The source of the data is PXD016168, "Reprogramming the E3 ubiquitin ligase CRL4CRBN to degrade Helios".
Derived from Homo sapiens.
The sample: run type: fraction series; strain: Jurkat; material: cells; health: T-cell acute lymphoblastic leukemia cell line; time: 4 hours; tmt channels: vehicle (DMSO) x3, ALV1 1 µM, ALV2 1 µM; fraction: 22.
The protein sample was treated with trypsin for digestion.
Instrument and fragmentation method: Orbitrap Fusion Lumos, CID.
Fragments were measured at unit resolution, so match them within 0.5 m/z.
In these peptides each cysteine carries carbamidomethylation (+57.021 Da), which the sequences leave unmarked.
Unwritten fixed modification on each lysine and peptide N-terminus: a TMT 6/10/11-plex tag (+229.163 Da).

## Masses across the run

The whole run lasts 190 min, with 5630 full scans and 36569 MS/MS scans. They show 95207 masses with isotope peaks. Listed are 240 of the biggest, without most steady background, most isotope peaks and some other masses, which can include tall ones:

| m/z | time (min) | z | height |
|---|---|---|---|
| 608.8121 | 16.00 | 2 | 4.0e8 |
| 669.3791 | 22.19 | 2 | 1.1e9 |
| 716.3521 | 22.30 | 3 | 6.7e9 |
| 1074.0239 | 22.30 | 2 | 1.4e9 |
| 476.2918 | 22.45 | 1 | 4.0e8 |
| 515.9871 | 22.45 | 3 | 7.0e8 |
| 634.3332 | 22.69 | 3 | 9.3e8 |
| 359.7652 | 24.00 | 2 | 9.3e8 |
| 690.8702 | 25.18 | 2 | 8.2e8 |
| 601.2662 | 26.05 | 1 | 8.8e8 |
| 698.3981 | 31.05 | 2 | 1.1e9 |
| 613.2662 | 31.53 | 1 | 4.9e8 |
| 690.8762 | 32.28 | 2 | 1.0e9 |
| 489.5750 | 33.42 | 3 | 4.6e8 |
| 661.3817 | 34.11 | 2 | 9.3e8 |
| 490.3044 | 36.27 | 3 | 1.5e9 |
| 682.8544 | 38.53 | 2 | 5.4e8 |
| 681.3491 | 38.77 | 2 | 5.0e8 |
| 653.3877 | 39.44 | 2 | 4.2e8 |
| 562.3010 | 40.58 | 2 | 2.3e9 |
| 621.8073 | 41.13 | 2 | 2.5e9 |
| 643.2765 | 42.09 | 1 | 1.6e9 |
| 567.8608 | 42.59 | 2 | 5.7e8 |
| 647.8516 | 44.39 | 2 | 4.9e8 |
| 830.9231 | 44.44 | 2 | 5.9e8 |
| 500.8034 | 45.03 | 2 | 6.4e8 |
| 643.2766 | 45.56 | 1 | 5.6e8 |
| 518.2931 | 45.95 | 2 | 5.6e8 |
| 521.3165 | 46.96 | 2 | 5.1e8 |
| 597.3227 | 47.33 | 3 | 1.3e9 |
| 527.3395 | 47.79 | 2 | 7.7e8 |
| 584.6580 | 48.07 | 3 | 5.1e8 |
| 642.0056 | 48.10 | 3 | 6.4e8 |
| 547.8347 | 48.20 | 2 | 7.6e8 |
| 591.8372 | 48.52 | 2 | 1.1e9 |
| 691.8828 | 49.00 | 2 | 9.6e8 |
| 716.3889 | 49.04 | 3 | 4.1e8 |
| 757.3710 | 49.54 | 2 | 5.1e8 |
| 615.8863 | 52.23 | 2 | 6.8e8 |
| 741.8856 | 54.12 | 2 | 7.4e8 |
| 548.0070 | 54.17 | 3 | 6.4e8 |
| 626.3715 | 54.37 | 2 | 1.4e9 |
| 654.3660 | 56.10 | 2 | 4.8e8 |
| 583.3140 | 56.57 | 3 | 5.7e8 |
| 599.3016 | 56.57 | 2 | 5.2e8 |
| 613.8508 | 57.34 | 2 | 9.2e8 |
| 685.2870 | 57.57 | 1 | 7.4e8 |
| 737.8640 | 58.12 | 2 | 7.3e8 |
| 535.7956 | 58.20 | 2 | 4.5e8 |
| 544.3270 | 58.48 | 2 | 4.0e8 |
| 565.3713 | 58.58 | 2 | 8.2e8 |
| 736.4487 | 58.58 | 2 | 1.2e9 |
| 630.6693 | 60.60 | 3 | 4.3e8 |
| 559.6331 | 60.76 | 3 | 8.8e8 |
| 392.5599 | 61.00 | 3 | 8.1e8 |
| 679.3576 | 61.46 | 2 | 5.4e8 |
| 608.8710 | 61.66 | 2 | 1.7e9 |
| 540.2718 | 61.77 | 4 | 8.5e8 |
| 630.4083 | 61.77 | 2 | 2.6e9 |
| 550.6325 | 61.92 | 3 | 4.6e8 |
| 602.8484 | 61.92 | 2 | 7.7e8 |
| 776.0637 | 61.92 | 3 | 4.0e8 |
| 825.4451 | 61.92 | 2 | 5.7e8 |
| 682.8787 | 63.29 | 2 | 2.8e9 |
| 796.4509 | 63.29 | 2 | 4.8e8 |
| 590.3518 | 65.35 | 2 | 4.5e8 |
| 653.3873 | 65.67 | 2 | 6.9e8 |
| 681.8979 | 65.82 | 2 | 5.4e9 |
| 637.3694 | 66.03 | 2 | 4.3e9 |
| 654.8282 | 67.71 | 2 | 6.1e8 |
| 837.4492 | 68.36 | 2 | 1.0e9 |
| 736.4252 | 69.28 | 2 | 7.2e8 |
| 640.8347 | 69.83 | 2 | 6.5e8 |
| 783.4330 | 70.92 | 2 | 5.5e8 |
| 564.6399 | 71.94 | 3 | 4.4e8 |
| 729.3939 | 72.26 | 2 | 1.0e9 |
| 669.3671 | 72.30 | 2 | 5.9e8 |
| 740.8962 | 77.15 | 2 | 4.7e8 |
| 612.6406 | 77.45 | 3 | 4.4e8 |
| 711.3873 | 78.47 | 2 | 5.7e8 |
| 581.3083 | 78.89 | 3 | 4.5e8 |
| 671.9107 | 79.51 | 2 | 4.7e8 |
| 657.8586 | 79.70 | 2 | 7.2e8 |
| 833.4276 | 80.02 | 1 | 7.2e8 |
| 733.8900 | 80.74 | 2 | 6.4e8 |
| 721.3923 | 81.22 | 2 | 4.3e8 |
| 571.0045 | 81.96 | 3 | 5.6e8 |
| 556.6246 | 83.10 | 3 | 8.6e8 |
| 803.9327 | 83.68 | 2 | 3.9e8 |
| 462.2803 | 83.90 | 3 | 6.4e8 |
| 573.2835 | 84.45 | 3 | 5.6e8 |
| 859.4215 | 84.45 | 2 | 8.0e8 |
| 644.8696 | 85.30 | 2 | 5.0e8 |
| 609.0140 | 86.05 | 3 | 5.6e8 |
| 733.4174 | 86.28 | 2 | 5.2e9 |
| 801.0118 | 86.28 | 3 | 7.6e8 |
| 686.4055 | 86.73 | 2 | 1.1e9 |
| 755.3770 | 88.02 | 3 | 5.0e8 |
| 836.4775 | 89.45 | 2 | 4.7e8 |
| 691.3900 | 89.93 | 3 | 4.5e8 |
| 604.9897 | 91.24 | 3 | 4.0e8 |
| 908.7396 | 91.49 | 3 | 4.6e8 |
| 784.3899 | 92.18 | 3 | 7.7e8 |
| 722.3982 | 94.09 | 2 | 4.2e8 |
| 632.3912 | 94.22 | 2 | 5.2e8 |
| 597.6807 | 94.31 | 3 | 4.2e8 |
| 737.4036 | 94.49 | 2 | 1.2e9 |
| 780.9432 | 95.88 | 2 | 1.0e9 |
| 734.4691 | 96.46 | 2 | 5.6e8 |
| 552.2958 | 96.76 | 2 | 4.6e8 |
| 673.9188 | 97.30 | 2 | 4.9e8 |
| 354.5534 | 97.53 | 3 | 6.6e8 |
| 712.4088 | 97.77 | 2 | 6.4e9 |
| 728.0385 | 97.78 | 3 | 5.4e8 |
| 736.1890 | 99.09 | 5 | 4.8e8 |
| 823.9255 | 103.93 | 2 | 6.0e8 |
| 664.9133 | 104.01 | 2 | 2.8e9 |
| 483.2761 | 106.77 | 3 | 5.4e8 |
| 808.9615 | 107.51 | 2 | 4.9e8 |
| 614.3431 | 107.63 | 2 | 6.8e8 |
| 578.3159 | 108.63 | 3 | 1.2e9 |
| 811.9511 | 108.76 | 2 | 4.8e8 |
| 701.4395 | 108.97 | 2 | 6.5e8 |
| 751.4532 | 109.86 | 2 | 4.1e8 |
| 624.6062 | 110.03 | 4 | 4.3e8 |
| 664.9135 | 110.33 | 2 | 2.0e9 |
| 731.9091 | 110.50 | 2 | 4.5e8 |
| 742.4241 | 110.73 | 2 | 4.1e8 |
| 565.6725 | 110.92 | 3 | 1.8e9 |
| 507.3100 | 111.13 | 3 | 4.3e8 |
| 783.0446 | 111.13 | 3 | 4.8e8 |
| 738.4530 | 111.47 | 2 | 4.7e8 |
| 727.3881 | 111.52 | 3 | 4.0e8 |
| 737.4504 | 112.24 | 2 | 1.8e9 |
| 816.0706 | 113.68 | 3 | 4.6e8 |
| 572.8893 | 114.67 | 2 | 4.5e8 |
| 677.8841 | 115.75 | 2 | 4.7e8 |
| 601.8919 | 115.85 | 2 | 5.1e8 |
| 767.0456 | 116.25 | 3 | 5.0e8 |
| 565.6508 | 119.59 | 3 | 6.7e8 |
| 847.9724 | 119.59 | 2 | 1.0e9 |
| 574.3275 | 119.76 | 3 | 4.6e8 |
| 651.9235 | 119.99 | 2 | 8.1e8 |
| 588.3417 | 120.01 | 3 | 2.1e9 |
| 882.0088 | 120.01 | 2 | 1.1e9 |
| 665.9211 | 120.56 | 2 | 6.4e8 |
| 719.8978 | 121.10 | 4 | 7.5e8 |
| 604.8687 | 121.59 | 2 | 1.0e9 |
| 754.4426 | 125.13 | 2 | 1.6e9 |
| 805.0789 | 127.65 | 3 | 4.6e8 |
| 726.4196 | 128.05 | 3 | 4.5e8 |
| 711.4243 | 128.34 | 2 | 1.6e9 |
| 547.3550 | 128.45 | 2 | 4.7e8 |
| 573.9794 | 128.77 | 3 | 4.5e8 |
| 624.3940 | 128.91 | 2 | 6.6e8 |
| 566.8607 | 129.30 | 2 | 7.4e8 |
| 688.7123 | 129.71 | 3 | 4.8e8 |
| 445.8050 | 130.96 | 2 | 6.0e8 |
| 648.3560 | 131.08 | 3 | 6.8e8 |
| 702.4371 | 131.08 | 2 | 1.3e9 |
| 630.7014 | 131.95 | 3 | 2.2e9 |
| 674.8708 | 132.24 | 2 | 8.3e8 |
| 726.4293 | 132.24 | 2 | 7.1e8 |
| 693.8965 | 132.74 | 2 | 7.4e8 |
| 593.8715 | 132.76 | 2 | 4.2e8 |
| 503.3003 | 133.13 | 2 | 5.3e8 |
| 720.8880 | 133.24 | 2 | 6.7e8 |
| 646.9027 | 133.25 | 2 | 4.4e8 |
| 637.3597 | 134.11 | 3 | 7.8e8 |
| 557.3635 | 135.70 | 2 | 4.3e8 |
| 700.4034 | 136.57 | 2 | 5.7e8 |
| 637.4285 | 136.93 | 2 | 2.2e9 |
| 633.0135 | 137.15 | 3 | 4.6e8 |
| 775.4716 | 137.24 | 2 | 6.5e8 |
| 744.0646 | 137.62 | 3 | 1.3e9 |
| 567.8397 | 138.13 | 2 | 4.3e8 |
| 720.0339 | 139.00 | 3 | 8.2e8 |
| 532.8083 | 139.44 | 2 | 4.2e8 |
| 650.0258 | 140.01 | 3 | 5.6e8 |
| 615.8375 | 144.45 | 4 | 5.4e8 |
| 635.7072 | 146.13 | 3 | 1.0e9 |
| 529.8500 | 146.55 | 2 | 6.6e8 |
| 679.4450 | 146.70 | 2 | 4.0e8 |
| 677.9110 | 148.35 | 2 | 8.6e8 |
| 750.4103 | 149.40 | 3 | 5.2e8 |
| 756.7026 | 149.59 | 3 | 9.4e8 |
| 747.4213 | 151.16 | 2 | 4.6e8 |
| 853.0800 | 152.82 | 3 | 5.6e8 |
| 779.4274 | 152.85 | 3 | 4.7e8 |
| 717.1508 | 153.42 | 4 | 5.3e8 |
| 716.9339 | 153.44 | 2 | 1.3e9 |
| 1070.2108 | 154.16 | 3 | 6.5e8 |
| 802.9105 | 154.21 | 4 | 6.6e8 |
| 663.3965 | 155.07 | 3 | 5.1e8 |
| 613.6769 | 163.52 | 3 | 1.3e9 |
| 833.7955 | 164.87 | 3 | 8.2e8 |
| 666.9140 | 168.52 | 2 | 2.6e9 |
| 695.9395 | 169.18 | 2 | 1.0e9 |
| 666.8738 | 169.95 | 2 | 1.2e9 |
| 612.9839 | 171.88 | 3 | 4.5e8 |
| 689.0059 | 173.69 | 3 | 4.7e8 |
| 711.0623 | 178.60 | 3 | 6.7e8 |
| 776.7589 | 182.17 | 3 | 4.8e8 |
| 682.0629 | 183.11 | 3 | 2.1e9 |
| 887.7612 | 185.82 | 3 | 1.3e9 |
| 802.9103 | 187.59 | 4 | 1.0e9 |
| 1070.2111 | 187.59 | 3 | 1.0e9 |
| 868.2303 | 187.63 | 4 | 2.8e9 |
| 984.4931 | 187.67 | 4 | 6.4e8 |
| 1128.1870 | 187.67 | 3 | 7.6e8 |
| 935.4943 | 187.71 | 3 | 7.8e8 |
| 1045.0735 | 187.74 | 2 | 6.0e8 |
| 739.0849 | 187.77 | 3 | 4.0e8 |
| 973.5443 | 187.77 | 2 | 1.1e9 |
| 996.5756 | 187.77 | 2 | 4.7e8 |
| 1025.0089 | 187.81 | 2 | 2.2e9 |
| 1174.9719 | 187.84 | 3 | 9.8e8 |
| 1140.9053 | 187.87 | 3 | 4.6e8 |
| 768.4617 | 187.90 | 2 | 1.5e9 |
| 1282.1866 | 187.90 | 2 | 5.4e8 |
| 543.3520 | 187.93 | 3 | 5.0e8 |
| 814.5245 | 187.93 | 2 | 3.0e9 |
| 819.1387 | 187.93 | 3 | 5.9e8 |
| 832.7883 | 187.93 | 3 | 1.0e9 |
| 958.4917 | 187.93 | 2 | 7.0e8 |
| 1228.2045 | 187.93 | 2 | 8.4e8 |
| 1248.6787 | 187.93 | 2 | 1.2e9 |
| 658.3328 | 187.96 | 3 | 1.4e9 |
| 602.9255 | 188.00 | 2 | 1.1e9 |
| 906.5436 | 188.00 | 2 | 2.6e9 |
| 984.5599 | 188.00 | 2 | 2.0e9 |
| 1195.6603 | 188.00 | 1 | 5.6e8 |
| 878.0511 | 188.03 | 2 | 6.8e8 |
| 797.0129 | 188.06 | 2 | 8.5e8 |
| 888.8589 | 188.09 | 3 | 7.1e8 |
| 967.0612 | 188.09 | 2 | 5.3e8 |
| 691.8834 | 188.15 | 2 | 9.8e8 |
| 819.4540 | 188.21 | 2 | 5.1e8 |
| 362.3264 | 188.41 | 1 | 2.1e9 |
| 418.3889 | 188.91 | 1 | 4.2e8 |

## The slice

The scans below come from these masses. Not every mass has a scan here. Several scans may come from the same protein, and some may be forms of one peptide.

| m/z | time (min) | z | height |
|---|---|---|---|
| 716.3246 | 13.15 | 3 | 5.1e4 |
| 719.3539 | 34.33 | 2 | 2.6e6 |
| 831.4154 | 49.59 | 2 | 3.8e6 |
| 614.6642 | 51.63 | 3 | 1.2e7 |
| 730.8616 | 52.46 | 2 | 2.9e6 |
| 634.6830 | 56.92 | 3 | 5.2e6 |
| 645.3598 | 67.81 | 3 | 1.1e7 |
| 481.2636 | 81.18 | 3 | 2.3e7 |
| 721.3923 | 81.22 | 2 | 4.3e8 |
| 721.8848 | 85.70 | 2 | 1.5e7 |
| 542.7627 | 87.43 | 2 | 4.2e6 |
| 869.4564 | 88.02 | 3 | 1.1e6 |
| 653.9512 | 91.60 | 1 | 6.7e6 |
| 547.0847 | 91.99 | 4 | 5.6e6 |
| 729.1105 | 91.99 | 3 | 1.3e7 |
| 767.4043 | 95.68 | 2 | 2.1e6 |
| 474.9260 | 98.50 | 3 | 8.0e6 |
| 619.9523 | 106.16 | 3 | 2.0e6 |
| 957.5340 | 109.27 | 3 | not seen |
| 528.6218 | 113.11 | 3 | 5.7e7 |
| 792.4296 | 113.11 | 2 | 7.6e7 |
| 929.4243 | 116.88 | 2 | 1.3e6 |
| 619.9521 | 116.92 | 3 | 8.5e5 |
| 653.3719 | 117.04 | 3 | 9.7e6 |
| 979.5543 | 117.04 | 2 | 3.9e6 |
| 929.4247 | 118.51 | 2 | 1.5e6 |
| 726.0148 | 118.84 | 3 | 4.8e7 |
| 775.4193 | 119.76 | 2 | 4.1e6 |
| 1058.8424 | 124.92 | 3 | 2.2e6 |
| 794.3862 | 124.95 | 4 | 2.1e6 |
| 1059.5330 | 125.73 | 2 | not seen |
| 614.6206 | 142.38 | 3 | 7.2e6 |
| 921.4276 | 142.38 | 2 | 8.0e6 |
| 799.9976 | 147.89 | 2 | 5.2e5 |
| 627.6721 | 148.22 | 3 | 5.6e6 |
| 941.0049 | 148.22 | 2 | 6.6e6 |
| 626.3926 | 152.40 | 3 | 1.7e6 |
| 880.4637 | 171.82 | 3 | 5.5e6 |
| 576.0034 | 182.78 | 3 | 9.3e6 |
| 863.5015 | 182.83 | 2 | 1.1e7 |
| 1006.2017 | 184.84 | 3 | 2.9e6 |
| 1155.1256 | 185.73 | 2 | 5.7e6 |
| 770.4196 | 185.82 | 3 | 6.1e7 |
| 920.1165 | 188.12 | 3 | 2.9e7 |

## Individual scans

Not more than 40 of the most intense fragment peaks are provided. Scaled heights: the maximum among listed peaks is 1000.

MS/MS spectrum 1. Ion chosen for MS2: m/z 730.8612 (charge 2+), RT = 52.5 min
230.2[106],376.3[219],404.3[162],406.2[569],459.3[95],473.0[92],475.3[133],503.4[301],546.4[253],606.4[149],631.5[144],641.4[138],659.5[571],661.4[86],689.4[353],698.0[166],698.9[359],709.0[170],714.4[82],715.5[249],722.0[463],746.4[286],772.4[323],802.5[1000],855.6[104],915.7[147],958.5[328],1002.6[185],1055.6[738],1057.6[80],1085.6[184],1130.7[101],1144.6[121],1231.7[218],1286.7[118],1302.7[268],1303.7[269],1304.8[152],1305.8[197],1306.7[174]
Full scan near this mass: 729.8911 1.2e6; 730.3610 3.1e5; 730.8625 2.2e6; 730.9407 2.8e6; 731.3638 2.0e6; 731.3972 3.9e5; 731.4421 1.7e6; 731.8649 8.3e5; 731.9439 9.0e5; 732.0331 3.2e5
Match: SSVWGPPDACR
Probability: 99%
Protein: Migration and invasion-inhibitory protein (MIIP, Q5JXC2)
Peak labels:
  376.3 a2
  404.3 b2
  406.2 y3
  475.3 a3
  503.4 b3
  661.4 a4
  689.4 b4
  715.5 y6
  722.0 precursor-H2O++
  746.4 b5
  772.4 y7
  958.5 y8
  1055.6 b8
  1057.6 y9
  1144.6 y10
  1286.7 b10

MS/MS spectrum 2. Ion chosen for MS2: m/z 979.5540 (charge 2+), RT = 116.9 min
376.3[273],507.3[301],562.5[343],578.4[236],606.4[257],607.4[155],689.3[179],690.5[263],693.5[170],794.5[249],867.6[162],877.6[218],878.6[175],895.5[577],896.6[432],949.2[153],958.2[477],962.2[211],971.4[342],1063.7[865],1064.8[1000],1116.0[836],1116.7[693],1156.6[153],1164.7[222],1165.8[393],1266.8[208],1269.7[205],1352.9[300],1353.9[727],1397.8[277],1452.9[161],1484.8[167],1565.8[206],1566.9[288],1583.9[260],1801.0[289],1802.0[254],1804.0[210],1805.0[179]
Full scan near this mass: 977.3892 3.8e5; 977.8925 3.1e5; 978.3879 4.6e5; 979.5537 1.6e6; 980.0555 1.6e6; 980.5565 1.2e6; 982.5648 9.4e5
Match: YNVSTTPYLQSVK
Probability: 99%
Protein: Cytoskeleton-associated protein 2 (CKAP2, Q8WWK9)
Peak labels:
  376.3 y1
  507.3 b2
  562.5 y3
  578.4 a3
  606.4 b3
  690.5 y4
  693.5 b4
  794.5 b5
  867.6 a6
  877.6 b6-H2O
  895.5 b6
  1063.7 y7
  1164.7 y8
  1352.9 y10
  1565.8 y12 or b12-NH3

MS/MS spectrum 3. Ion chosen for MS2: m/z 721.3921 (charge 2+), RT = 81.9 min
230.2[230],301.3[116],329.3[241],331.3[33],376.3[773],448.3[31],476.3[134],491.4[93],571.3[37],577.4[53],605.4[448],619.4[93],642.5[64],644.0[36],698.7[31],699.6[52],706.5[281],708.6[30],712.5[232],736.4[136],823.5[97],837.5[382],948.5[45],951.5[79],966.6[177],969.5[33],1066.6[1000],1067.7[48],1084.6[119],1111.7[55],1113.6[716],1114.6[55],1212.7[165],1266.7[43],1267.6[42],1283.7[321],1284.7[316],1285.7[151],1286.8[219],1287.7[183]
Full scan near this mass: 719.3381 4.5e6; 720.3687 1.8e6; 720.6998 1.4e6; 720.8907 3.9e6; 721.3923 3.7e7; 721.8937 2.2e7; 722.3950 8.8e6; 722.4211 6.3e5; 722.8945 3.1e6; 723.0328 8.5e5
Match: VFEMSQDK
Probability: 99%
Protein: DNA replication licensing factor MCM6 (MCM6, Q14566)
Peak labels:
  301.3 a1
  329.3 b1
  376.3 y1
  448.3 a2
  476.3 b2
  491.4 y2
  577.4 a3
  605.4 b3
  619.4 y3
  706.5 y4
  712.5 precursor-H2O++
  736.4 b4
  823.5 b5
  837.5 y5
  948.5 y6-H2O
  951.5 b6
  966.6 y6
  1066.6 b7
  1067.7 b7 13C
  1113.6 y7
  1114.6 y7 13C

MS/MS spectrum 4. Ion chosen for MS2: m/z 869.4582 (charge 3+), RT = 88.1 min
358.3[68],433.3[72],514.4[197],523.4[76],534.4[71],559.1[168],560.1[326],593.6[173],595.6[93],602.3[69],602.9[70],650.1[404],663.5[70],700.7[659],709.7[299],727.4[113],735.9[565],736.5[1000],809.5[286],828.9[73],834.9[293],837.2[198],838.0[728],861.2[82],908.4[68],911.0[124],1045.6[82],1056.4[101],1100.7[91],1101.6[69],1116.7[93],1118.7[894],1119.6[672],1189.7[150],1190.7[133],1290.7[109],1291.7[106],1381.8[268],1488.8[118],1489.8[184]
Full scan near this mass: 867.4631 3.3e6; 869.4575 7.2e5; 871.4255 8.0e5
Match: SVAEDQSVASLTAPQTEETGK
Probability: 90%
Protein: Microtubule-associated protein 1A (MAP1A, P78559)
Peak labels:
  358.3 y1-H2O
  433.3 y2
  523.4 b8++
  534.4 y3
  559.1 b9++
  560.1 y8++
  593.6 b10-H2O++
  595.6 y9++
  602.3 b10++
  650.1 b11-H2O++
  663.5 y4
  700.7 b12-H2O++
  709.7 b12++
  735.9 b13-H2O++
  908.4 b16++
  1045.6 b8
  1100.7 y8-H2O
  1116.7 b9
  1118.7 y8
  1119.6 y8 13C
  1189.7 y9
  1190.7 y9 13C
  1290.7 y10
  1291.7 y10 13C
  1488.8 b13

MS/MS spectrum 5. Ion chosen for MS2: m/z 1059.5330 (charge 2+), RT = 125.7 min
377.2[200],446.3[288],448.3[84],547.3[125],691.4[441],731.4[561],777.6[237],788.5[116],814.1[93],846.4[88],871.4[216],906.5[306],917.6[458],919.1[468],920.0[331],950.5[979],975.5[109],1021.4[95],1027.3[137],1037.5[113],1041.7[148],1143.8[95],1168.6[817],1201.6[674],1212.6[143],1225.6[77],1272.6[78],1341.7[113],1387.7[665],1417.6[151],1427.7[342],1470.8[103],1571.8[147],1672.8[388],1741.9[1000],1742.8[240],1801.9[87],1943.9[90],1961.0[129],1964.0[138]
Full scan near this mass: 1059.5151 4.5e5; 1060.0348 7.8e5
Match: FPGGLSEPEEDIGDTAVR
Probability: 99%
Protein: Nucleoside diphosphate-linked moiety X motif 6 (NUDT6, P53370)
Peak labels:
  377.2 b1
  446.3 y4
  731.4 y7
  788.5 b6
  814.1 y16-H2O++
  846.4 y8
  871.4 y17++
  917.6 b7
  975.5 y9
  1143.8 b9
  1201.6 y11
  1272.6 b10
  1387.7 b11
  1417.6 y13
  1672.8 b14
  1741.9 y17
  1742.8 y17 13C
  1943.9 b17

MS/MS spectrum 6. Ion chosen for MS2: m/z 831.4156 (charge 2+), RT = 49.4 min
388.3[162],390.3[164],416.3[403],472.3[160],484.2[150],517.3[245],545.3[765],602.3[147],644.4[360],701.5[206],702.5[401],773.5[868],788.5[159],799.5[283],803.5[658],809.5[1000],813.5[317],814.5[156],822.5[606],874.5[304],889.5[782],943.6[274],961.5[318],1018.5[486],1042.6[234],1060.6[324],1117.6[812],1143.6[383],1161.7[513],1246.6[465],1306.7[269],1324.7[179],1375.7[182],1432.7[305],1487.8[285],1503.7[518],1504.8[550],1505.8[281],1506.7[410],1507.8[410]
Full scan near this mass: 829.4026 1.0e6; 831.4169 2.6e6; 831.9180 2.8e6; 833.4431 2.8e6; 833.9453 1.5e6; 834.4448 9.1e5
Match: GQ(+0.98)EVETSVTYYR
Probability: 98%
Protein: Cytochrome b5 type B (CYB5B, O43169)
Peak labels:
  388.3 a2
  416.3 b2
  484.2 y3-NH3
  517.3 a3
  545.3 b3
  602.3 y4
  644.4 b4
  701.5 y5
  773.5 b5
  788.5 y6
  822.5 precursor-H2O++
  874.5 b6
  889.5 y7
  943.6 b7-H2O
  961.5 b7
  1018.5 y8
  1042.6 b8-H2O
  1060.6 b8
  1117.6 y9
  1143.6 b9-H2O
  1161.7 b9
  1246.6 y10
  1306.7 b10-H2O
  1324.7 b10
  1375.7 y11
  1487.8 b11

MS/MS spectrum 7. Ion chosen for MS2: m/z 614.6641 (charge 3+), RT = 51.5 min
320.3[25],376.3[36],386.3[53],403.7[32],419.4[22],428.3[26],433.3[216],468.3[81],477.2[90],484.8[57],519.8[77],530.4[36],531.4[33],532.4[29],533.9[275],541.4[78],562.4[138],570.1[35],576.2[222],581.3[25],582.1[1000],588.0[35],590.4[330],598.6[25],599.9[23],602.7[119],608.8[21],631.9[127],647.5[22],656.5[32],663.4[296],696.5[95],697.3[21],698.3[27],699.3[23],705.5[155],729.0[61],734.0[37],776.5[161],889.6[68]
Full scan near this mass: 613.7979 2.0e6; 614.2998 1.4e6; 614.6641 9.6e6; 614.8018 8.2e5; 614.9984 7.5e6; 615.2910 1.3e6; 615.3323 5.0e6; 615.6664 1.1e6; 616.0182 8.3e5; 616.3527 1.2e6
Match: RPSS(+79.97)SEIITEGK
Probability: 60%
Alternative assignments: RPSSS(+79.97)EIITEGK (confidence 20%); RPS(+79.97)SSEIITEGK (confidence 15%)
Localization is not certain.
Protein: Sentrin-specific protease 7 (SENP7, Q9BQF6)
Peak labels, assuming the first:
  320.3 b4-H3PO4++
  376.3 y1
  386.3 b1
  428.3 b6-H3PO4++
  433.3 y2
  468.3 b6-H2O++
  477.2 b6++
  484.8 b7-H3PO4++
  533.9 b7++
  541.4 b8-H3PO4++
  562.4 y3
  582.1 precursor-H3PO4+++
  588.0 y9-H3PO4++
  590.4 b8++
  656.5 b10-H3PO4++
  663.4 y4
  696.5 b10-H2O++
  705.5 b10++
  729.0 y11++
  734.0 b11++
  776.5 y5
  889.6 y6

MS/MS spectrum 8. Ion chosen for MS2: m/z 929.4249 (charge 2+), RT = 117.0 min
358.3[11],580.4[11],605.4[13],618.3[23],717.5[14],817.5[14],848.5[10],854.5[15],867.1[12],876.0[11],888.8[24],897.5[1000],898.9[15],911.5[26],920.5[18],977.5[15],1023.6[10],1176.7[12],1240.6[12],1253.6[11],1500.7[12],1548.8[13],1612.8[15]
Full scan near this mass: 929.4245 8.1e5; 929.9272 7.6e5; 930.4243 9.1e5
Match: QMEVMEM(+15.99)EVMEAR
Probability: 85%
Protein: Unconventional myosin-XVIIIa (MYO18A, Q92614)
Peak labels:
  605.4 y5
  618.3 b3
  848.5 b5
  977.5 b6
  1253.6 b8
  1612.8 b11

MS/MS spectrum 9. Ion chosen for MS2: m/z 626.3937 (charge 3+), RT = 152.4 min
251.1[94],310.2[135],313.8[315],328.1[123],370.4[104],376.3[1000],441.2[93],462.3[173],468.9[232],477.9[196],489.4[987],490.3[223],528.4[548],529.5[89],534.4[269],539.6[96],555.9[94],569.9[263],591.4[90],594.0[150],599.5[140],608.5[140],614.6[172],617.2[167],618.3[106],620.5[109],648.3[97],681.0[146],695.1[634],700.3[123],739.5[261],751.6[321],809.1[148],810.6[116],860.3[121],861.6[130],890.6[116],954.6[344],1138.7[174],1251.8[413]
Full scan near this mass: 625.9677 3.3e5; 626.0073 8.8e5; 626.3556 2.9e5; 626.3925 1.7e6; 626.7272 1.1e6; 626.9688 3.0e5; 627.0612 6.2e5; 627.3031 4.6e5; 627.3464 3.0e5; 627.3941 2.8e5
Match: GQIVPTELALHLK
Probability: 99%
Protein: BLOC-2 complex member HPS3 (HPS3, Q969F9)
Peak labels:
  313.8 y3++
  370.4 y4++
  376.3 y1
  462.3 y6++
  468.9 b7-H2O++
  477.9 b7++
  489.4 y2
  490.3 y2 13C
  528.4 b3
  529.5 b3 13C
  534.4 b8++
  569.9 b9++
  608.5 y3-H2O
  620.5 precursor-H2O+++
  695.1 b11++
  739.5 y4
  751.6 b12++
  810.6 y5
  954.6 b7
  1138.7 b9
  1251.8 b10

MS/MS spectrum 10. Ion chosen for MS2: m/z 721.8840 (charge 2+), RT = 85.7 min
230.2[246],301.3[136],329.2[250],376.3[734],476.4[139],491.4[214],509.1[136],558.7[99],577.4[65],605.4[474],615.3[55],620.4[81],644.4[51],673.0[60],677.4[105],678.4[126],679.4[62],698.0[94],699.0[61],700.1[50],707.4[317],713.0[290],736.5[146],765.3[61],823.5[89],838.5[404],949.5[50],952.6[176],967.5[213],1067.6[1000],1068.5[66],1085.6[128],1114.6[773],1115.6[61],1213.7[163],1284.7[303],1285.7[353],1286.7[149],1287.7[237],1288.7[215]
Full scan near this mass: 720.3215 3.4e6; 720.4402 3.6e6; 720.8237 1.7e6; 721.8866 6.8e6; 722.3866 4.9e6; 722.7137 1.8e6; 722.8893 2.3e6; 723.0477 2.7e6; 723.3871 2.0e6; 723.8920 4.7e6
Relative to scan 3, the neutral mass is about 0.98 Da heavier. Recurring here: that scan's b1, b2, b3, b4, b5, y1 and y2.
Match: VFEMSQ(+0.98)DK
Probability: 99%
Protein: DNA replication licensing factor MCM6 (MCM6, Q14566)
Peak labels:
  301.3 a1
  329.2 b1
  376.3 y1
  476.4 b2
  491.4 y2
  577.4 a3
  605.4 b3
  620.4 y3
  707.4 y4
  713.0 precursor-H2O++
  736.5 b4
  823.5 b5
  838.5 y5
  949.5 y6-H2O
  952.6 b6
  967.5 y6
  1067.6 b7
  1068.5 b7 13C
  1114.6 y7
  1115.6 y7 13C

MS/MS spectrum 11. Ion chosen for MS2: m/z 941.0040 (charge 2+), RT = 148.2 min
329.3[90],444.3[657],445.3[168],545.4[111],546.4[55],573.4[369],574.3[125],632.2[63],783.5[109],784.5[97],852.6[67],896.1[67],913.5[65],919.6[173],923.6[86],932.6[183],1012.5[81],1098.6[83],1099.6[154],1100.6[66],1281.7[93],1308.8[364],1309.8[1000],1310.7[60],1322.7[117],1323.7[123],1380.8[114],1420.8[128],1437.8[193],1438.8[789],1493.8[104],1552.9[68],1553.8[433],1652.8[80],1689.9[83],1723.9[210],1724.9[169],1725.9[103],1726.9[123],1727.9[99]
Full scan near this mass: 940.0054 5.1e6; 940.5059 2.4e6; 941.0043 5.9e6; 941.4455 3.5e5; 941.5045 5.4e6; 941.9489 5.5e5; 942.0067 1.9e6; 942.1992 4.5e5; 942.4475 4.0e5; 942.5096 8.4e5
Match: VDEPLSCSYVLTIR
Probability: 90%
Protein: Protein OS-9 (OS9, Q13438)
Peak labels:
  329.3 b1
  444.3 b2
  445.3 b2 13C
  545.4 a3
  573.4 b3
  574.3 b3 13C
  783.5 b5
  852.6 b6-H2O
  1012.5 b7-H2O
  1098.6 y9
  1099.6 b8-H2O
  1308.8 y11
  1420.8 y12-NH3
  1437.8 y12
  1552.9 y13
  1689.9 b13-NH3

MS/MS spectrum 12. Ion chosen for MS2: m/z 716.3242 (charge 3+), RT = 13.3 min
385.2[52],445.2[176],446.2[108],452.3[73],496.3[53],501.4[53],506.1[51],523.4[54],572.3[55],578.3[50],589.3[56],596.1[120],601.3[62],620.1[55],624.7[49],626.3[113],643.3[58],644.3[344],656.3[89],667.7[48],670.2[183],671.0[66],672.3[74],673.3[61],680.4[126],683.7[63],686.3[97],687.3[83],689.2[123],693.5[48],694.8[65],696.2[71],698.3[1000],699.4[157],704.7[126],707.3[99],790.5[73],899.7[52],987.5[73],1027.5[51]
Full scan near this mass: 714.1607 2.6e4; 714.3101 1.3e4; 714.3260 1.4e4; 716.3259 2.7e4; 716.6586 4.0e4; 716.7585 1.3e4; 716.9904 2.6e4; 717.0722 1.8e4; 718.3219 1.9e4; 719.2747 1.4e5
Match: SCNAQSDQGAM(+15.99)NDM(+15.99)K
Probability: 90%
Protein: Reversion-inducing cysteine-rich protein with Kazal motifs (RECK, O95980)
Peak labels:
  523.4 y2
  578.3 y8++
  589.3 b9++
  624.7 b10++
  644.3 b4-H2O
  670.2 y10-H2O++
  689.2 b11-H2O++
  698.3 b11++
  790.5 b5
  1027.5 y7

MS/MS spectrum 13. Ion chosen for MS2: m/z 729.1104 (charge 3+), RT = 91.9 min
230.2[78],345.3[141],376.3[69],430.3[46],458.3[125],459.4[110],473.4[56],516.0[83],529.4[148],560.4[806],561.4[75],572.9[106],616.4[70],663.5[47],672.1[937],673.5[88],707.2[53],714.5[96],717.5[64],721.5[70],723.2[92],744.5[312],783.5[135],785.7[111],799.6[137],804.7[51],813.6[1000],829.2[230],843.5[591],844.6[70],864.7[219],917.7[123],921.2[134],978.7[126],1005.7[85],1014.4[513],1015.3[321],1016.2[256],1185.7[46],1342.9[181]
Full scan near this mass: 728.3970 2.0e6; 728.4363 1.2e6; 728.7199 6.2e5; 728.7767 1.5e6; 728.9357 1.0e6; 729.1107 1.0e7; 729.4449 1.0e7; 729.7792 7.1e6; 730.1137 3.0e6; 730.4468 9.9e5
Match: DLASGAVPTNLKPSK
Probability: 99%
Protein: Microtubule-associated protein 1A (MAP1A, P78559)
Peak labels:
  345.3 b1
  376.3 y1
  430.3 a2
  458.3 b2
  516.0 y5++
  529.4 b3
  560.4 y3
  561.4 y3 13C
  572.9 y6++
  616.4 b4
  672.1 y8++
  673.5 b5
  721.5 y9++
  723.2 precursor-H2O+++
  744.5 b6
  785.7 y11++
  804.7 b12-H2O++
  813.6 b12++
  829.2 y12++
  843.5 b7
  844.6 b7 13C
  864.7 y13++
  917.7 y4
  921.2 y14++
  1342.9 y8

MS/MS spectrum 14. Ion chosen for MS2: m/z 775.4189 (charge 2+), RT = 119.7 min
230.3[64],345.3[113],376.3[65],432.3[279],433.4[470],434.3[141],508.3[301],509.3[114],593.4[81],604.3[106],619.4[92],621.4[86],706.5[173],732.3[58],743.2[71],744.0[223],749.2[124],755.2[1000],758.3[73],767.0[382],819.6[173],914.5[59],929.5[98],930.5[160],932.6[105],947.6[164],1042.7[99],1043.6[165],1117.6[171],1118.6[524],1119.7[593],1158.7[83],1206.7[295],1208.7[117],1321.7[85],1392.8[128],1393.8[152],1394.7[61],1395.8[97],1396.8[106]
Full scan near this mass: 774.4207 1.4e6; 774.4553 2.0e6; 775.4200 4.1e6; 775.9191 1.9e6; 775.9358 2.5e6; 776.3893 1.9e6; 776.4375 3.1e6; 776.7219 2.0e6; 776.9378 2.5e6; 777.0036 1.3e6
Match: YDIYFADGK
Probability: 99%
Protein: E3 ubiquitin-protein ligase ZNF598 (ZNF598, Q86UK7)
Peak labels:
  376.3 y1
  433.4 y2
  434.3 y2 13C
  508.3 b2
  509.3 b2 13C
  593.4 a3
  619.4 y4
  621.4 b3
  914.5 b5-NH3
  929.5 y6
  1042.7 y7
  1117.6 b7

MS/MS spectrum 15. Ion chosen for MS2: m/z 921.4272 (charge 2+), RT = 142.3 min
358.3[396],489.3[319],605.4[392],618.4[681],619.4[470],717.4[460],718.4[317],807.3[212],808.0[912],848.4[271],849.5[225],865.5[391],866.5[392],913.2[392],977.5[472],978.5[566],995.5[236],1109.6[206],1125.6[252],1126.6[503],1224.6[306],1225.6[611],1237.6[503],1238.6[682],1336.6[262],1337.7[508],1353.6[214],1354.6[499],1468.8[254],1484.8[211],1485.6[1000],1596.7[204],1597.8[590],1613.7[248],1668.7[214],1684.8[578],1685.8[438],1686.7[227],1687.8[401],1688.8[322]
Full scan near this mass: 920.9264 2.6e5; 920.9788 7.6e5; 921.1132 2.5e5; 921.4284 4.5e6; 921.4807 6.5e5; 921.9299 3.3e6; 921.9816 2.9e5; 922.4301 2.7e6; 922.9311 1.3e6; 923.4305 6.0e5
Relative to scan 8, the neutral mass is about 16.00 Da lighter. Recurring here: that scan's b3, b5, b6 and y5. Moved by the same mass: that scan's b8 to 1237.6, b11 to 1596.7.
Match: QMEVMEMEVMEAR
Probability: 99%
Protein: Unconventional myosin-XVIIIa (MYO18A, Q92614)
Peak labels:
  358.3 b1
  489.3 b2
  605.4 y5
  618.4 b3
  717.4 b4
  848.4 b5
  865.5 y7
  977.5 b6
  1125.6 y9
  1224.6 y10
  1237.6 b8
  1336.6 b9
  1353.6 y11
  1484.8 y12
  1596.7 b11

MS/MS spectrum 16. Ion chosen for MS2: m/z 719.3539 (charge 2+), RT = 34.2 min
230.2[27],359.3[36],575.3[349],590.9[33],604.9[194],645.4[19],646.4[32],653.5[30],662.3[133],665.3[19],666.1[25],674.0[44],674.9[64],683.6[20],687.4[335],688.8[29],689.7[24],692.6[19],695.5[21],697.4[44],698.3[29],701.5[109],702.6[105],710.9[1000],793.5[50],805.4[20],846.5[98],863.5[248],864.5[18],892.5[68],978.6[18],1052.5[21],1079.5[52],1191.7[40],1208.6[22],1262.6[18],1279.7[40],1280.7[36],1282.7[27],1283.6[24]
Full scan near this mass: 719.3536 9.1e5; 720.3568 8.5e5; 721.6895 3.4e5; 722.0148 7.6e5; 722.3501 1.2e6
Match: ETDAFVCRPN
Probability: 99%
Protein: Cytoskeleton-associated protein 2 (CKAP2, Q8WWK9)
Peak labels:
  230.2 y2
  359.3 b1
  575.3 b3
  604.9 b8++
  645.4 y5
  646.4 b4
  653.5 b9++
  793.5 b5
  846.5 y7-NH3
  863.5 y7
  892.5 b6
  1052.5 b7
  1079.5 y9
  1191.7 b8-NH3
  1208.6 b8

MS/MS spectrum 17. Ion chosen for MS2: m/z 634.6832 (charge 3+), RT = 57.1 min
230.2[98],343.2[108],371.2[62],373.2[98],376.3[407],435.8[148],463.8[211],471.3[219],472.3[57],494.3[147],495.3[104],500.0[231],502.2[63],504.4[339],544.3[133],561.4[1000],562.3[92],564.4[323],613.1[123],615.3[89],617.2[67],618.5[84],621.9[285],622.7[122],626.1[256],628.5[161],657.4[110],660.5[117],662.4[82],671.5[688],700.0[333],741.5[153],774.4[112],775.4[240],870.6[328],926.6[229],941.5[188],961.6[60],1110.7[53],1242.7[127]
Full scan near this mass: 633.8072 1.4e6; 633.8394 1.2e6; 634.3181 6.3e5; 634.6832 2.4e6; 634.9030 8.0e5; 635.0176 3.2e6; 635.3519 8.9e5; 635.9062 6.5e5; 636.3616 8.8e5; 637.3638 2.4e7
Match: GNVQLEAGEDVGQK
Probability: 99%
Protein: Inositol-trisphosphate 3-kinase A (ITPKA, P23677)
Peak labels:
  371.2 b5++
  376.3 y1
  435.8 b6++
  471.3 b7++
  500.0 b8++
  504.4 y2
  544.3 y3-NH3
  561.4 y3
  562.3 y3 13C
  564.4 b9++
  613.1 b10-H2O++
  621.9 b10++
  628.5 b4
  660.5 y4
  662.4 b11-H2O++
  671.5 b11++
  700.0 b12++
  741.5 b5
  775.4 y5
  870.6 b6
  941.5 b7
  961.6 y7
  1110.7 b9-NH3
  1242.7 b10

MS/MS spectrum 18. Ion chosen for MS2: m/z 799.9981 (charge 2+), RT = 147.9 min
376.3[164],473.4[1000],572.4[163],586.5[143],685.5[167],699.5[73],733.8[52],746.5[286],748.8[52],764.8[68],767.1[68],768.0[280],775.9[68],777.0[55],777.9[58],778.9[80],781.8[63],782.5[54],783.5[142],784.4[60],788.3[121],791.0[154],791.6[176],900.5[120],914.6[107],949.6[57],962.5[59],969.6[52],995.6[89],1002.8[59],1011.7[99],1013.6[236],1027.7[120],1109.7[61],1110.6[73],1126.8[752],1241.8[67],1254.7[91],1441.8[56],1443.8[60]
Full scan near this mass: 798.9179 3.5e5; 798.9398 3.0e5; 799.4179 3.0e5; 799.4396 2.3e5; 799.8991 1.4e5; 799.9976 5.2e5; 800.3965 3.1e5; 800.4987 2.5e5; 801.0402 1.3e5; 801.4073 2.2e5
Match: QDVINTLLPK
Probability: 99%
Protein: TATA-binding protein-associated factor 172 (BTAF1, O14981)
Peak labels:
  376.3 y1
  473.4 y2
  572.4 b3
  586.5 y3
  685.5 b4
  699.5 y4
  783.5 y5-NH3
  784.4 y5-NH3 13C
  791.0 precursor-H2O++
  900.5 b6
  914.6 y6
  995.6 b7-H2O
  1013.6 b7
  1027.7 y7
  1109.7 b8-NH3
  1126.8 y8
  1241.8 y9

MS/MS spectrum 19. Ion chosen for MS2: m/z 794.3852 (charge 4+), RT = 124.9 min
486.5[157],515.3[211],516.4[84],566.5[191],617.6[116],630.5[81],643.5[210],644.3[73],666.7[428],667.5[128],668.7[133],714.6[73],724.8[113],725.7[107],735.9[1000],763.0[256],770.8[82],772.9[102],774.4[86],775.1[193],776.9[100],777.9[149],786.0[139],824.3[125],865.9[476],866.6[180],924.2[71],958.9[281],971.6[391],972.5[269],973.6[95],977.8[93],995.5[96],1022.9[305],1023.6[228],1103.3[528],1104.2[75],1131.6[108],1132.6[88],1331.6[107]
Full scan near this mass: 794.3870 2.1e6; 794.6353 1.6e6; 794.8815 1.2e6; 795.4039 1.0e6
Match: CLRPALYEVPDGEWQCPACQPATAR
Probability: 90%
Protein: Tyrosine-protein kinase BAZ1B (BAZ1B, Q9UIG0)
Peak labels:
  486.5 y9++
  515.3 y5
  516.4 y5 13C
  566.5 y10++
  630.5 y11++
  643.5 y6
  666.7 b9++
  714.6 y12-H2O++
  865.9 b13++
  958.9 b14++
  971.6 y9
  972.5 y9 13C
  1022.9 b15++
  1131.6 y10
  1132.6 y10 13C

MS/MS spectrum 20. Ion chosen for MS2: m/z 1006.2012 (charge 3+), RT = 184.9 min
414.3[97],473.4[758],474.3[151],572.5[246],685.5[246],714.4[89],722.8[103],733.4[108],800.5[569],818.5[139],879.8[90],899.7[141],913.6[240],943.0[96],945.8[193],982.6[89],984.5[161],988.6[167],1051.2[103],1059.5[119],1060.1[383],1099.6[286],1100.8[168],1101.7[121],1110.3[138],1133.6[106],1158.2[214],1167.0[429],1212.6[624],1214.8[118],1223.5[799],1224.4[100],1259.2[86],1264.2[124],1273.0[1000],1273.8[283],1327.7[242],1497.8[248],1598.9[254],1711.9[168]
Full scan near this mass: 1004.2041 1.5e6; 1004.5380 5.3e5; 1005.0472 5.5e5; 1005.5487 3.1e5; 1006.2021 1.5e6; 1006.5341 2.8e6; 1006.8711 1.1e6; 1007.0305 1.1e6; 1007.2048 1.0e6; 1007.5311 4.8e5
Match: EESQDTLTHSSPSFNLDTLLVPK
Probability: 90%
Protein: C-myc promoter-binding protein (DENND4A, Q7Z401)
Peak labels:
  473.4 y2
  474.3 y2 13C
  572.5 y3
  685.5 y4
  722.8 b11++
  818.5 b5
  899.7 y6
  943.0 y15++
  945.8 b15++
  1059.5 b17++
  1110.3 b18++
  1133.6 b8
  1167.0 b19++
  1212.6 y20-H2O++
  1223.5 b20++
  1273.0 b21++

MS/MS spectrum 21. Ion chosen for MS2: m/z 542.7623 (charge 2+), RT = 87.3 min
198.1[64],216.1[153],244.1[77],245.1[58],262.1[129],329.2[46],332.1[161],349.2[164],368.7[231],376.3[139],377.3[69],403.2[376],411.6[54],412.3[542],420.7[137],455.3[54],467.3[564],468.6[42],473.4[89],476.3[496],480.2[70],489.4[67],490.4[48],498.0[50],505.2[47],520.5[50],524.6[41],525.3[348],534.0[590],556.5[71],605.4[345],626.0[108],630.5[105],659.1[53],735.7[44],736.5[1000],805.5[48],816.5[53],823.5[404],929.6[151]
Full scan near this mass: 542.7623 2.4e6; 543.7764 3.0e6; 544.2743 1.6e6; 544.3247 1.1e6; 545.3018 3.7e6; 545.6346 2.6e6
Against scan 3, the neutral mass is about 357.26 Da lighter. The peaks in common include scan 3's b1, b2, b3, b4 and b5. Shifted by that mass: that scan's y3 to 262.1 (y2 here), y4 to 349.2 (y3 here), y5 to 480.2 (y4 here).
Match: VFEMSQD
Probability: 99%
Protein: DNA replication licensing factor MCM6 (MCM6, Q14566)
Peak labels:
  244.1 y2-H2O
  262.1 y2
  329.2 b1
  332.1 y3-NH3
  349.2 y3
  476.3 b2
  480.2 y4
  534.0 precursor-H2O++
  605.4 b3
  736.5 b4
  805.5 b5-H2O
  823.5 b5

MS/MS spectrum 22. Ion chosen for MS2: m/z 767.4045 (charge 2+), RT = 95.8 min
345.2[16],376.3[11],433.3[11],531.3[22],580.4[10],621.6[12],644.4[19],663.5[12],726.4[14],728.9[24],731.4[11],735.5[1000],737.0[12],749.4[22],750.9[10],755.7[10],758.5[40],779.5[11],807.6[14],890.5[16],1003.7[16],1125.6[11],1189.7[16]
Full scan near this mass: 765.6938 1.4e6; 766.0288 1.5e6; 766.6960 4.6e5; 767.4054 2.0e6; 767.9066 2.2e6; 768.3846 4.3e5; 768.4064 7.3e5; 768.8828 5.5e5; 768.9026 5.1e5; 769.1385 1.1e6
Match: DGELYM(+15.99)FGK
Probability: 90%
Protein: E3 ubiquitin-protein ligase MYCBP2 (MYCBP2, O75592)
Peak labels:
  376.3 y1
  433.3 y2
  531.3 b3
  580.4 y3
  644.4 b4
  758.5 precursor-H2O++

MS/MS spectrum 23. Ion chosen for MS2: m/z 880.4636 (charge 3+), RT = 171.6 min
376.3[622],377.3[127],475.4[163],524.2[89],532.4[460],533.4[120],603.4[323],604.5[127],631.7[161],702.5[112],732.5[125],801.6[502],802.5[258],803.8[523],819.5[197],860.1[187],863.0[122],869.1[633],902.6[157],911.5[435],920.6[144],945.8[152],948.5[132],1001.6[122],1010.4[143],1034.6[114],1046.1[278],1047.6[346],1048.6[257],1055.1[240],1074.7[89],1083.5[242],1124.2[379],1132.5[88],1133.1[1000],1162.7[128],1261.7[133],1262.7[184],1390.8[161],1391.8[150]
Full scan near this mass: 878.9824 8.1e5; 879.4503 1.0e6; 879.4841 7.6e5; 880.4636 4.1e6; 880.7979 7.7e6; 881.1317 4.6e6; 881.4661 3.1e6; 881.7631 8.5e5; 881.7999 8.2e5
Match: GGNMLVFVDVENTNTSEAGVK
Probability: 99%
Protein: Trafficking protein particle complex subunit 8 (TRAPPC8, Q9Y2L5)
Peak labels:
  376.3 y1
  377.3 y1 13C
  475.4 y2
  532.4 y3
  533.4 y3 13C
  603.4 y4
  604.5 y4 13C
  631.7 b10++
  702.5 b5
  732.5 y5
  801.6 b6
  803.8 b13++
  819.5 y6
  920.6 y7
  945.8 b16-H2O++
  948.5 b7
  1034.6 y8
  1047.6 b8
  1048.6 b8 13C
  1132.5 b20++
  1162.7 b9
  1261.7 b10
  1390.8 b11
  1391.8 b11 13C

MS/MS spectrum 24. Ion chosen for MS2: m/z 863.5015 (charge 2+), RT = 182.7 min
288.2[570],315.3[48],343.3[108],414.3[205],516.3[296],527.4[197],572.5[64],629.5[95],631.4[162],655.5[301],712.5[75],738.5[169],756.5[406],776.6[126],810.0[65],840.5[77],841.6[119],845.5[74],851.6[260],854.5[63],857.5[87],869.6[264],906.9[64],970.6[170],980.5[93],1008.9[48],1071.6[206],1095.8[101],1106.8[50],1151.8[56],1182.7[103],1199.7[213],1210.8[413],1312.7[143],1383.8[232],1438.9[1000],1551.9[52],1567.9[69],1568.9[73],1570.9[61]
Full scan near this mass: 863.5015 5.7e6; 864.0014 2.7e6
Match: LALQTIPEDLDLR
Probability: 99%
Protein: Poly(A) polymerase alpha (PAPOLA, P51003) (or a close relative)
Peak labels:
  288.2 y2
  315.3 a1
  343.3 b1
  414.3 b2
  516.3 y4
  527.4 b3
  631.4 y5
  655.5 b4
  738.5 b5-H2O
  756.5 b5
  840.5 y7-NH3
  841.6 a6
  851.6 b6-H2O
  854.5 precursor-H2O++
  857.5 y7
  869.6 b6
  970.6 y8
  1071.6 y9
  1095.8 b8
  1182.7 y10-NH3
  1199.7 y10
  1210.8 b9
  1312.7 y11
  1383.8 y12
  1438.9 b11
  1551.9 b12

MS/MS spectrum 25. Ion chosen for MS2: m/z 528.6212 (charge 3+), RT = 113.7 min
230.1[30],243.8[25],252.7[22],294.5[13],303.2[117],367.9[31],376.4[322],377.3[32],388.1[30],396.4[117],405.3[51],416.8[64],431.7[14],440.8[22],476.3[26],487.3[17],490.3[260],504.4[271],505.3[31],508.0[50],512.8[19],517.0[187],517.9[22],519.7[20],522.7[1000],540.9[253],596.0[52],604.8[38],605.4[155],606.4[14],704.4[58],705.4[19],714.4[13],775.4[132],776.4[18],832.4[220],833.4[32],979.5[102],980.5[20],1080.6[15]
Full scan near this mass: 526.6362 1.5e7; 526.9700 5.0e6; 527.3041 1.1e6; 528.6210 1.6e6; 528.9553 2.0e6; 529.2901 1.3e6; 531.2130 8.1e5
Match: DMDIAGFTQK
Probability: 99%
Protein: Unconventional myosin-XVIIIa (MYO18A, Q92614)
Peak labels:
  252.7 y2++
  303.2 y3++
  376.4 y1
  377.3 y1 13C
  396.4 y5-H2O++
  405.3 y5++
  416.8 b6++
  440.8 y6++
  476.3 b2
  490.3 b7++
  504.4 y2
  505.3 y2 13C
  522.7 precursor-H2O+++
  540.9 b8++
  596.0 b9-H2O++
  604.8 b9++
  605.4 y3
  606.4 y3 13C
  704.4 b4
  705.4 b4 13C
  775.4 b5
  776.4 b5 13C
  832.4 b6
  833.4 b6 13C
  979.5 b7
  980.5 b7 13C
  1080.6 b8

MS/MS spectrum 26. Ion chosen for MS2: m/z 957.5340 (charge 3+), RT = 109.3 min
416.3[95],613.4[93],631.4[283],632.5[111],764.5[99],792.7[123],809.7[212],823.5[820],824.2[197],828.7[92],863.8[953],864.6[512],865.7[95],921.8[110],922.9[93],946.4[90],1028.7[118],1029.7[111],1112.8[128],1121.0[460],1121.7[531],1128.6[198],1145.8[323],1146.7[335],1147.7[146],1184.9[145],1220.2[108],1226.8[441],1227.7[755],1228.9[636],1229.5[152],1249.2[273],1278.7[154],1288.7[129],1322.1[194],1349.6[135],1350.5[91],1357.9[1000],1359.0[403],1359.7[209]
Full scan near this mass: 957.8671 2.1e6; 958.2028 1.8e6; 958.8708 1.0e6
Match: SVSQPSNTDAAKPTYTFLQK
Probability: 90%
Protein: Sentrin-specific protease 7 (SENP7, Q9BQF6)
Peak labels:
  416.3 b2
  613.4 b4-H2O
  631.4 b4
  632.5 b4 13C
  764.5 y4
  792.7 y9++
  863.8 y11++
  1028.7 y6 or y14++
  1112.8 y7-NH3
  1121.0 y16++
  1128.6 b9-NH3
  1145.8 b9
  1184.9 y17++
  1226.8 y8

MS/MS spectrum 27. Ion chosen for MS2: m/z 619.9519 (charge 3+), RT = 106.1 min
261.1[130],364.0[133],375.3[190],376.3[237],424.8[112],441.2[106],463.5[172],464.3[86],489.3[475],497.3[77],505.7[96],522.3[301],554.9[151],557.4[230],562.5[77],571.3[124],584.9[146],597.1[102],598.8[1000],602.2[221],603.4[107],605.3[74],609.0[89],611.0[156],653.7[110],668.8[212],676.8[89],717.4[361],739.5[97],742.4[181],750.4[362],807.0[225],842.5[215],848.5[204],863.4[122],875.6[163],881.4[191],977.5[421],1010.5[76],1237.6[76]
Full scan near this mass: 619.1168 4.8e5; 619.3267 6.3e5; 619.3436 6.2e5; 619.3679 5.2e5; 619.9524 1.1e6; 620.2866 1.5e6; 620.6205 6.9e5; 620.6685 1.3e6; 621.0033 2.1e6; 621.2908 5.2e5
Compared with scan 15, this peptide measures about 15.99 Da heavier. The peaks in common include that scan's b4, b5, b6 and b8. Moved by the same mass: that scan's y7 to 881.4.
Match: QMEVMEMEVM(+15.99)EAR
Probability: 99%
Protein: Unconventional myosin-XVIIIa (MYO18A, Q92614)
Peak labels:
  375.3 y3
  424.8 b5++
  441.2 y7++
  489.3 b2 or b6++
  505.7 y8++
  522.3 y4
  554.9 b7++
  562.5 y9-H2O++
  571.3 y9++
  668.8 b9++
  717.4 b4
  750.4 y6
  807.0 b11++
  842.5 b12++
  848.5 b5
  863.4 y7-H2O
  881.4 y7
  977.5 b6
  1010.5 y8
  1237.6 b8

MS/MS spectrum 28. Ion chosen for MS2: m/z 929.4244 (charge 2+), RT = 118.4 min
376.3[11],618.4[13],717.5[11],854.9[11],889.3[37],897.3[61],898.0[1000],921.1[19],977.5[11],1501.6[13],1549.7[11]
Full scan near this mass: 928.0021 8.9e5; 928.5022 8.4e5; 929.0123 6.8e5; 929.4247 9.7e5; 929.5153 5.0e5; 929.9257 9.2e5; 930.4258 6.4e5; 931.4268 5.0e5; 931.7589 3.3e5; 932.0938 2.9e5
Match: QMEVMEM(+15.99)EVMEAR
Probability: 45%
Alternative assignments: QMEVMEMEVM(+15.99)EAR (confidence 35%); QMEVM(+15.99)EMEVMEAR (confidence 10%)
Localization is not certain.
Protein: Unconventional myosin-XVIIIa (MYO18A, Q92614)
Peak labels, assuming the first:
  618.4 b3
  977.5 b6

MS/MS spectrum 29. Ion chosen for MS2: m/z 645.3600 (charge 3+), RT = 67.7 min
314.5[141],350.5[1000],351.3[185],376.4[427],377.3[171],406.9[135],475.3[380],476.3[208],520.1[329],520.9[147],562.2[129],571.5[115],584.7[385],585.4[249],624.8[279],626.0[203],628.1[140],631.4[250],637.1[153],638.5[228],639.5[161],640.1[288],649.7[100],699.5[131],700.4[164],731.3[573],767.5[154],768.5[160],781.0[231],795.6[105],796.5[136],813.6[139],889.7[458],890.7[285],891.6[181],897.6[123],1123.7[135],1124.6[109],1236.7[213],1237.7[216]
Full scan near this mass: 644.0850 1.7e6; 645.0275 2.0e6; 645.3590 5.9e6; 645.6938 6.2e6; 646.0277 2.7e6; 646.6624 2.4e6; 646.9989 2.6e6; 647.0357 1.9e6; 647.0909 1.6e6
Match: RTPDLPEEEYVK
Probability: 99%
Protein: Telomeric repeat-binding factor 2-interacting protein 1 (TERF2IP, Q9NYB0)
Peak labels:
  350.5 b4++
  376.4 y1
  406.9 b5++
  475.3 y2
  520.1 b7++
  562.2 y7++
  584.7 b8++
  638.5 y3
  699.5 b4
  767.5 y4
  795.6 b5-NH3

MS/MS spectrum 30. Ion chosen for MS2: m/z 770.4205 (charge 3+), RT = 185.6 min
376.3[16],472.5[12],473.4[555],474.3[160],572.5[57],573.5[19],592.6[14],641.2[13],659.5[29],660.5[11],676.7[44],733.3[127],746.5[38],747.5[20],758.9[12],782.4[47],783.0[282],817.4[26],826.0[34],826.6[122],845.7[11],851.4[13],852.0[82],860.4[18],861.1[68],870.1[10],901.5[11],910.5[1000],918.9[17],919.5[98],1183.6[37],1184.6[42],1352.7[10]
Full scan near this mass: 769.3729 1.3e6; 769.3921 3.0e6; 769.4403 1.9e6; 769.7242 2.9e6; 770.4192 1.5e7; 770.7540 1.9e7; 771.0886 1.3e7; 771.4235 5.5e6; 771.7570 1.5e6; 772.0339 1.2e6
Match: SAFQEEDFPALVSSVPK
Probability: 90%
Protein: E3 ubiquitin-protein ligase ZNF598 (ZNF598, Q86UK7)
Peak labels:
  376.3 y1
  473.4 y2
  474.3 y2 13C
  572.5 y3
  573.5 y3 13C
  659.5 y4
  660.5 y4 13C
  676.7 b10++
  733.3 b11++
  746.5 y5
  747.5 y5 13C
  782.4 b12++
  826.0 b13++
  1183.6 b8

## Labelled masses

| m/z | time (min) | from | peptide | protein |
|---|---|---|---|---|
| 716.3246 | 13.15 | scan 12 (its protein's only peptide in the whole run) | SCNAQSDQGAM(+15.99)NDM(+15.99)K | RECK (rests on one peptide) |
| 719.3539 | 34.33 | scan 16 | ETDAFVCRPN | CKAP2 |
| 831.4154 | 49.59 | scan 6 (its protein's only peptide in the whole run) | GQ(+0.98)EVETSVTYYR | CYB5B (rests on one peptide) |
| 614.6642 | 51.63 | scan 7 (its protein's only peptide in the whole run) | RPSS(+79.97)SEIITEGK (site uncertain) | SENP7 (rests on one peptide) |
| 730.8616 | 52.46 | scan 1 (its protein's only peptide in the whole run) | SSVWGPPDACR | MIIP (rests on one peptide) |
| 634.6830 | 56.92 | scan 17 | GNVQLEAGEDVGQK | ITPKA |
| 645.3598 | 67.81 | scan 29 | RTPDLPEEEYVK | TERF2IP |
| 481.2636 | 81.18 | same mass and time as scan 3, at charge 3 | VFEMSQDK | MCM6 |
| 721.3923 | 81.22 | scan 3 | VFEMSQDK | MCM6 |
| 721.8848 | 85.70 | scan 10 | VFEMSQ(+0.98)DK | MCM6 |
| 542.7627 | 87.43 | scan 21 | VFEMSQD | MCM6 |
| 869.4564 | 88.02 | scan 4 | SVAEDQSVASLTAPQTEETGK | MAP1A |
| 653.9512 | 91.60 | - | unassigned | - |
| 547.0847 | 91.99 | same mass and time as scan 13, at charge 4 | DLASGAVPTNLKPSK | MAP1A |
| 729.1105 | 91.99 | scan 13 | DLASGAVPTNLKPSK | MAP1A |
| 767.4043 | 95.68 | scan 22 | DGELYM(+15.99)FGK | MYCBP2 |
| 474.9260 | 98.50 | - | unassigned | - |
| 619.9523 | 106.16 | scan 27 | QMEVMEMEVM(+15.99)EAR | MYO18A |
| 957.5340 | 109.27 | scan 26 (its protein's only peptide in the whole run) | SVSQPSNTDAAKPTYTFLQK | SENP7 (rests on one peptide) |
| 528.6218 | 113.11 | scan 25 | DMDIAGFTQK | MYO18A |
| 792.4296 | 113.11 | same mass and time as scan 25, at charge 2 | DMDIAGFTQK | MYO18A |
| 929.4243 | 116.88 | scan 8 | QMEVMEM(+15.99)EVMEAR | MYO18A |
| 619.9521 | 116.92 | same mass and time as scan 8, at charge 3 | QMEVMEM(+15.99)EVMEAR | MYO18A |
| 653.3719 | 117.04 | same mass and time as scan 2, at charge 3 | YNVSTTPYLQSVK | CKAP2 |
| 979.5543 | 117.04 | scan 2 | YNVSTTPYLQSVK | CKAP2 |
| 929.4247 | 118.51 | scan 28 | QMEVMEM(+15.99)EVMEAR (site uncertain) | MYO18A |
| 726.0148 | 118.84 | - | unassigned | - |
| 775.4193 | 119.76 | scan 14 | YDIYFADGK | ZNF598 |
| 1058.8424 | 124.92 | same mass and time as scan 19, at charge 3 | CLRPALYEVPDGEWQCPACQPATAR | BAZ1B |
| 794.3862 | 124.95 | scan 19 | CLRPALYEVPDGEWQCPACQPATAR | BAZ1B |
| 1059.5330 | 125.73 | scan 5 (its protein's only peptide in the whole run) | FPGGLSEPEEDIGDTAVR | NUDT6 (rests on one peptide) |
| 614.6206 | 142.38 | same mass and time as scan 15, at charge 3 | QMEVMEMEVMEAR | MYO18A |
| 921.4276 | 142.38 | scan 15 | QMEVMEMEVMEAR | MYO18A |
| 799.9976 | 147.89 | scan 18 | QDVINTLLPK | BTAF1 |
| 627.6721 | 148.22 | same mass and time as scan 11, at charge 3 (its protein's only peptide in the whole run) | VDEPLSCSYVLTIR | OS9 (rests on one peptide) |
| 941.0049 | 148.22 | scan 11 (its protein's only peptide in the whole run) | VDEPLSCSYVLTIR | OS9 (rests on one peptide) |
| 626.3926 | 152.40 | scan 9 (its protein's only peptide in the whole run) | GQIVPTELALHLK | HPS3 (rests on one peptide) |
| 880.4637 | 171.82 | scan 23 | GGNMLVFVDVENTNTSEAGVK | TRAPPC8 |
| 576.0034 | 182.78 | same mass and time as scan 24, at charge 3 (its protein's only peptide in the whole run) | LALQTIPEDLDLR | PAPOLA (or a close relative) (rests on one peptide) |
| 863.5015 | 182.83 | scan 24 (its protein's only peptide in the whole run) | LALQTIPEDLDLR | PAPOLA (or a close relative) (rests on one peptide) |
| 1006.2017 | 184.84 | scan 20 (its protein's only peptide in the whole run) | EESQDTLTHSSPSFNLDTLLVPK | DENND4A (rests on one peptide) |
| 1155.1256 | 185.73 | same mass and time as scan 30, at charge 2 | SAFQEEDFPALVSSVPK | ZNF598 |
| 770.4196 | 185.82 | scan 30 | SAFQEEDFPALVSSVPK | ZNF598 |
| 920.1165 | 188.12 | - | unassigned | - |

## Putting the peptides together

- Scans 2 and 16: 2 peptides of Cytoskeleton-associated protein 2 (CKAP2, Q8WWK9). These scans cover residues 592-604 and 661-670 of its 683 residues.
- Scans 3, 10 and 21: 2 peptides of DNA replication licensing factor MCM6 (MCM6, Q14566). These scans cover residues 337-344 of its 821 residues.
- Scans 4 and 13: 2 peptides of Microtubule-associated protein 1A (MAP1A, P78559). These scans cover residues 298-312 and 844-864 of its 2803 residues.
- Scans 7 and 26: 2 peptides of Sentrin-specific protease 7 (SENP7, Q9BQF6). These scans cover residues 9-20 and 699-718 of its 1050 residues.
- Scans 8, 15, 25, 27 and 28: 2 peptides of Unconventional myosin-XVIIIa (MYO18A, Q92614). These scans cover residues 1339-1351 and 1506-1515 of its 2054 residues.
- Scans 14 and 30: 2 peptides of E3 ubiquitin-protein ligase ZNF598 (ZNF598, Q86UK7). These scans cover residues 98-106 and 479-495 of its 904 residues.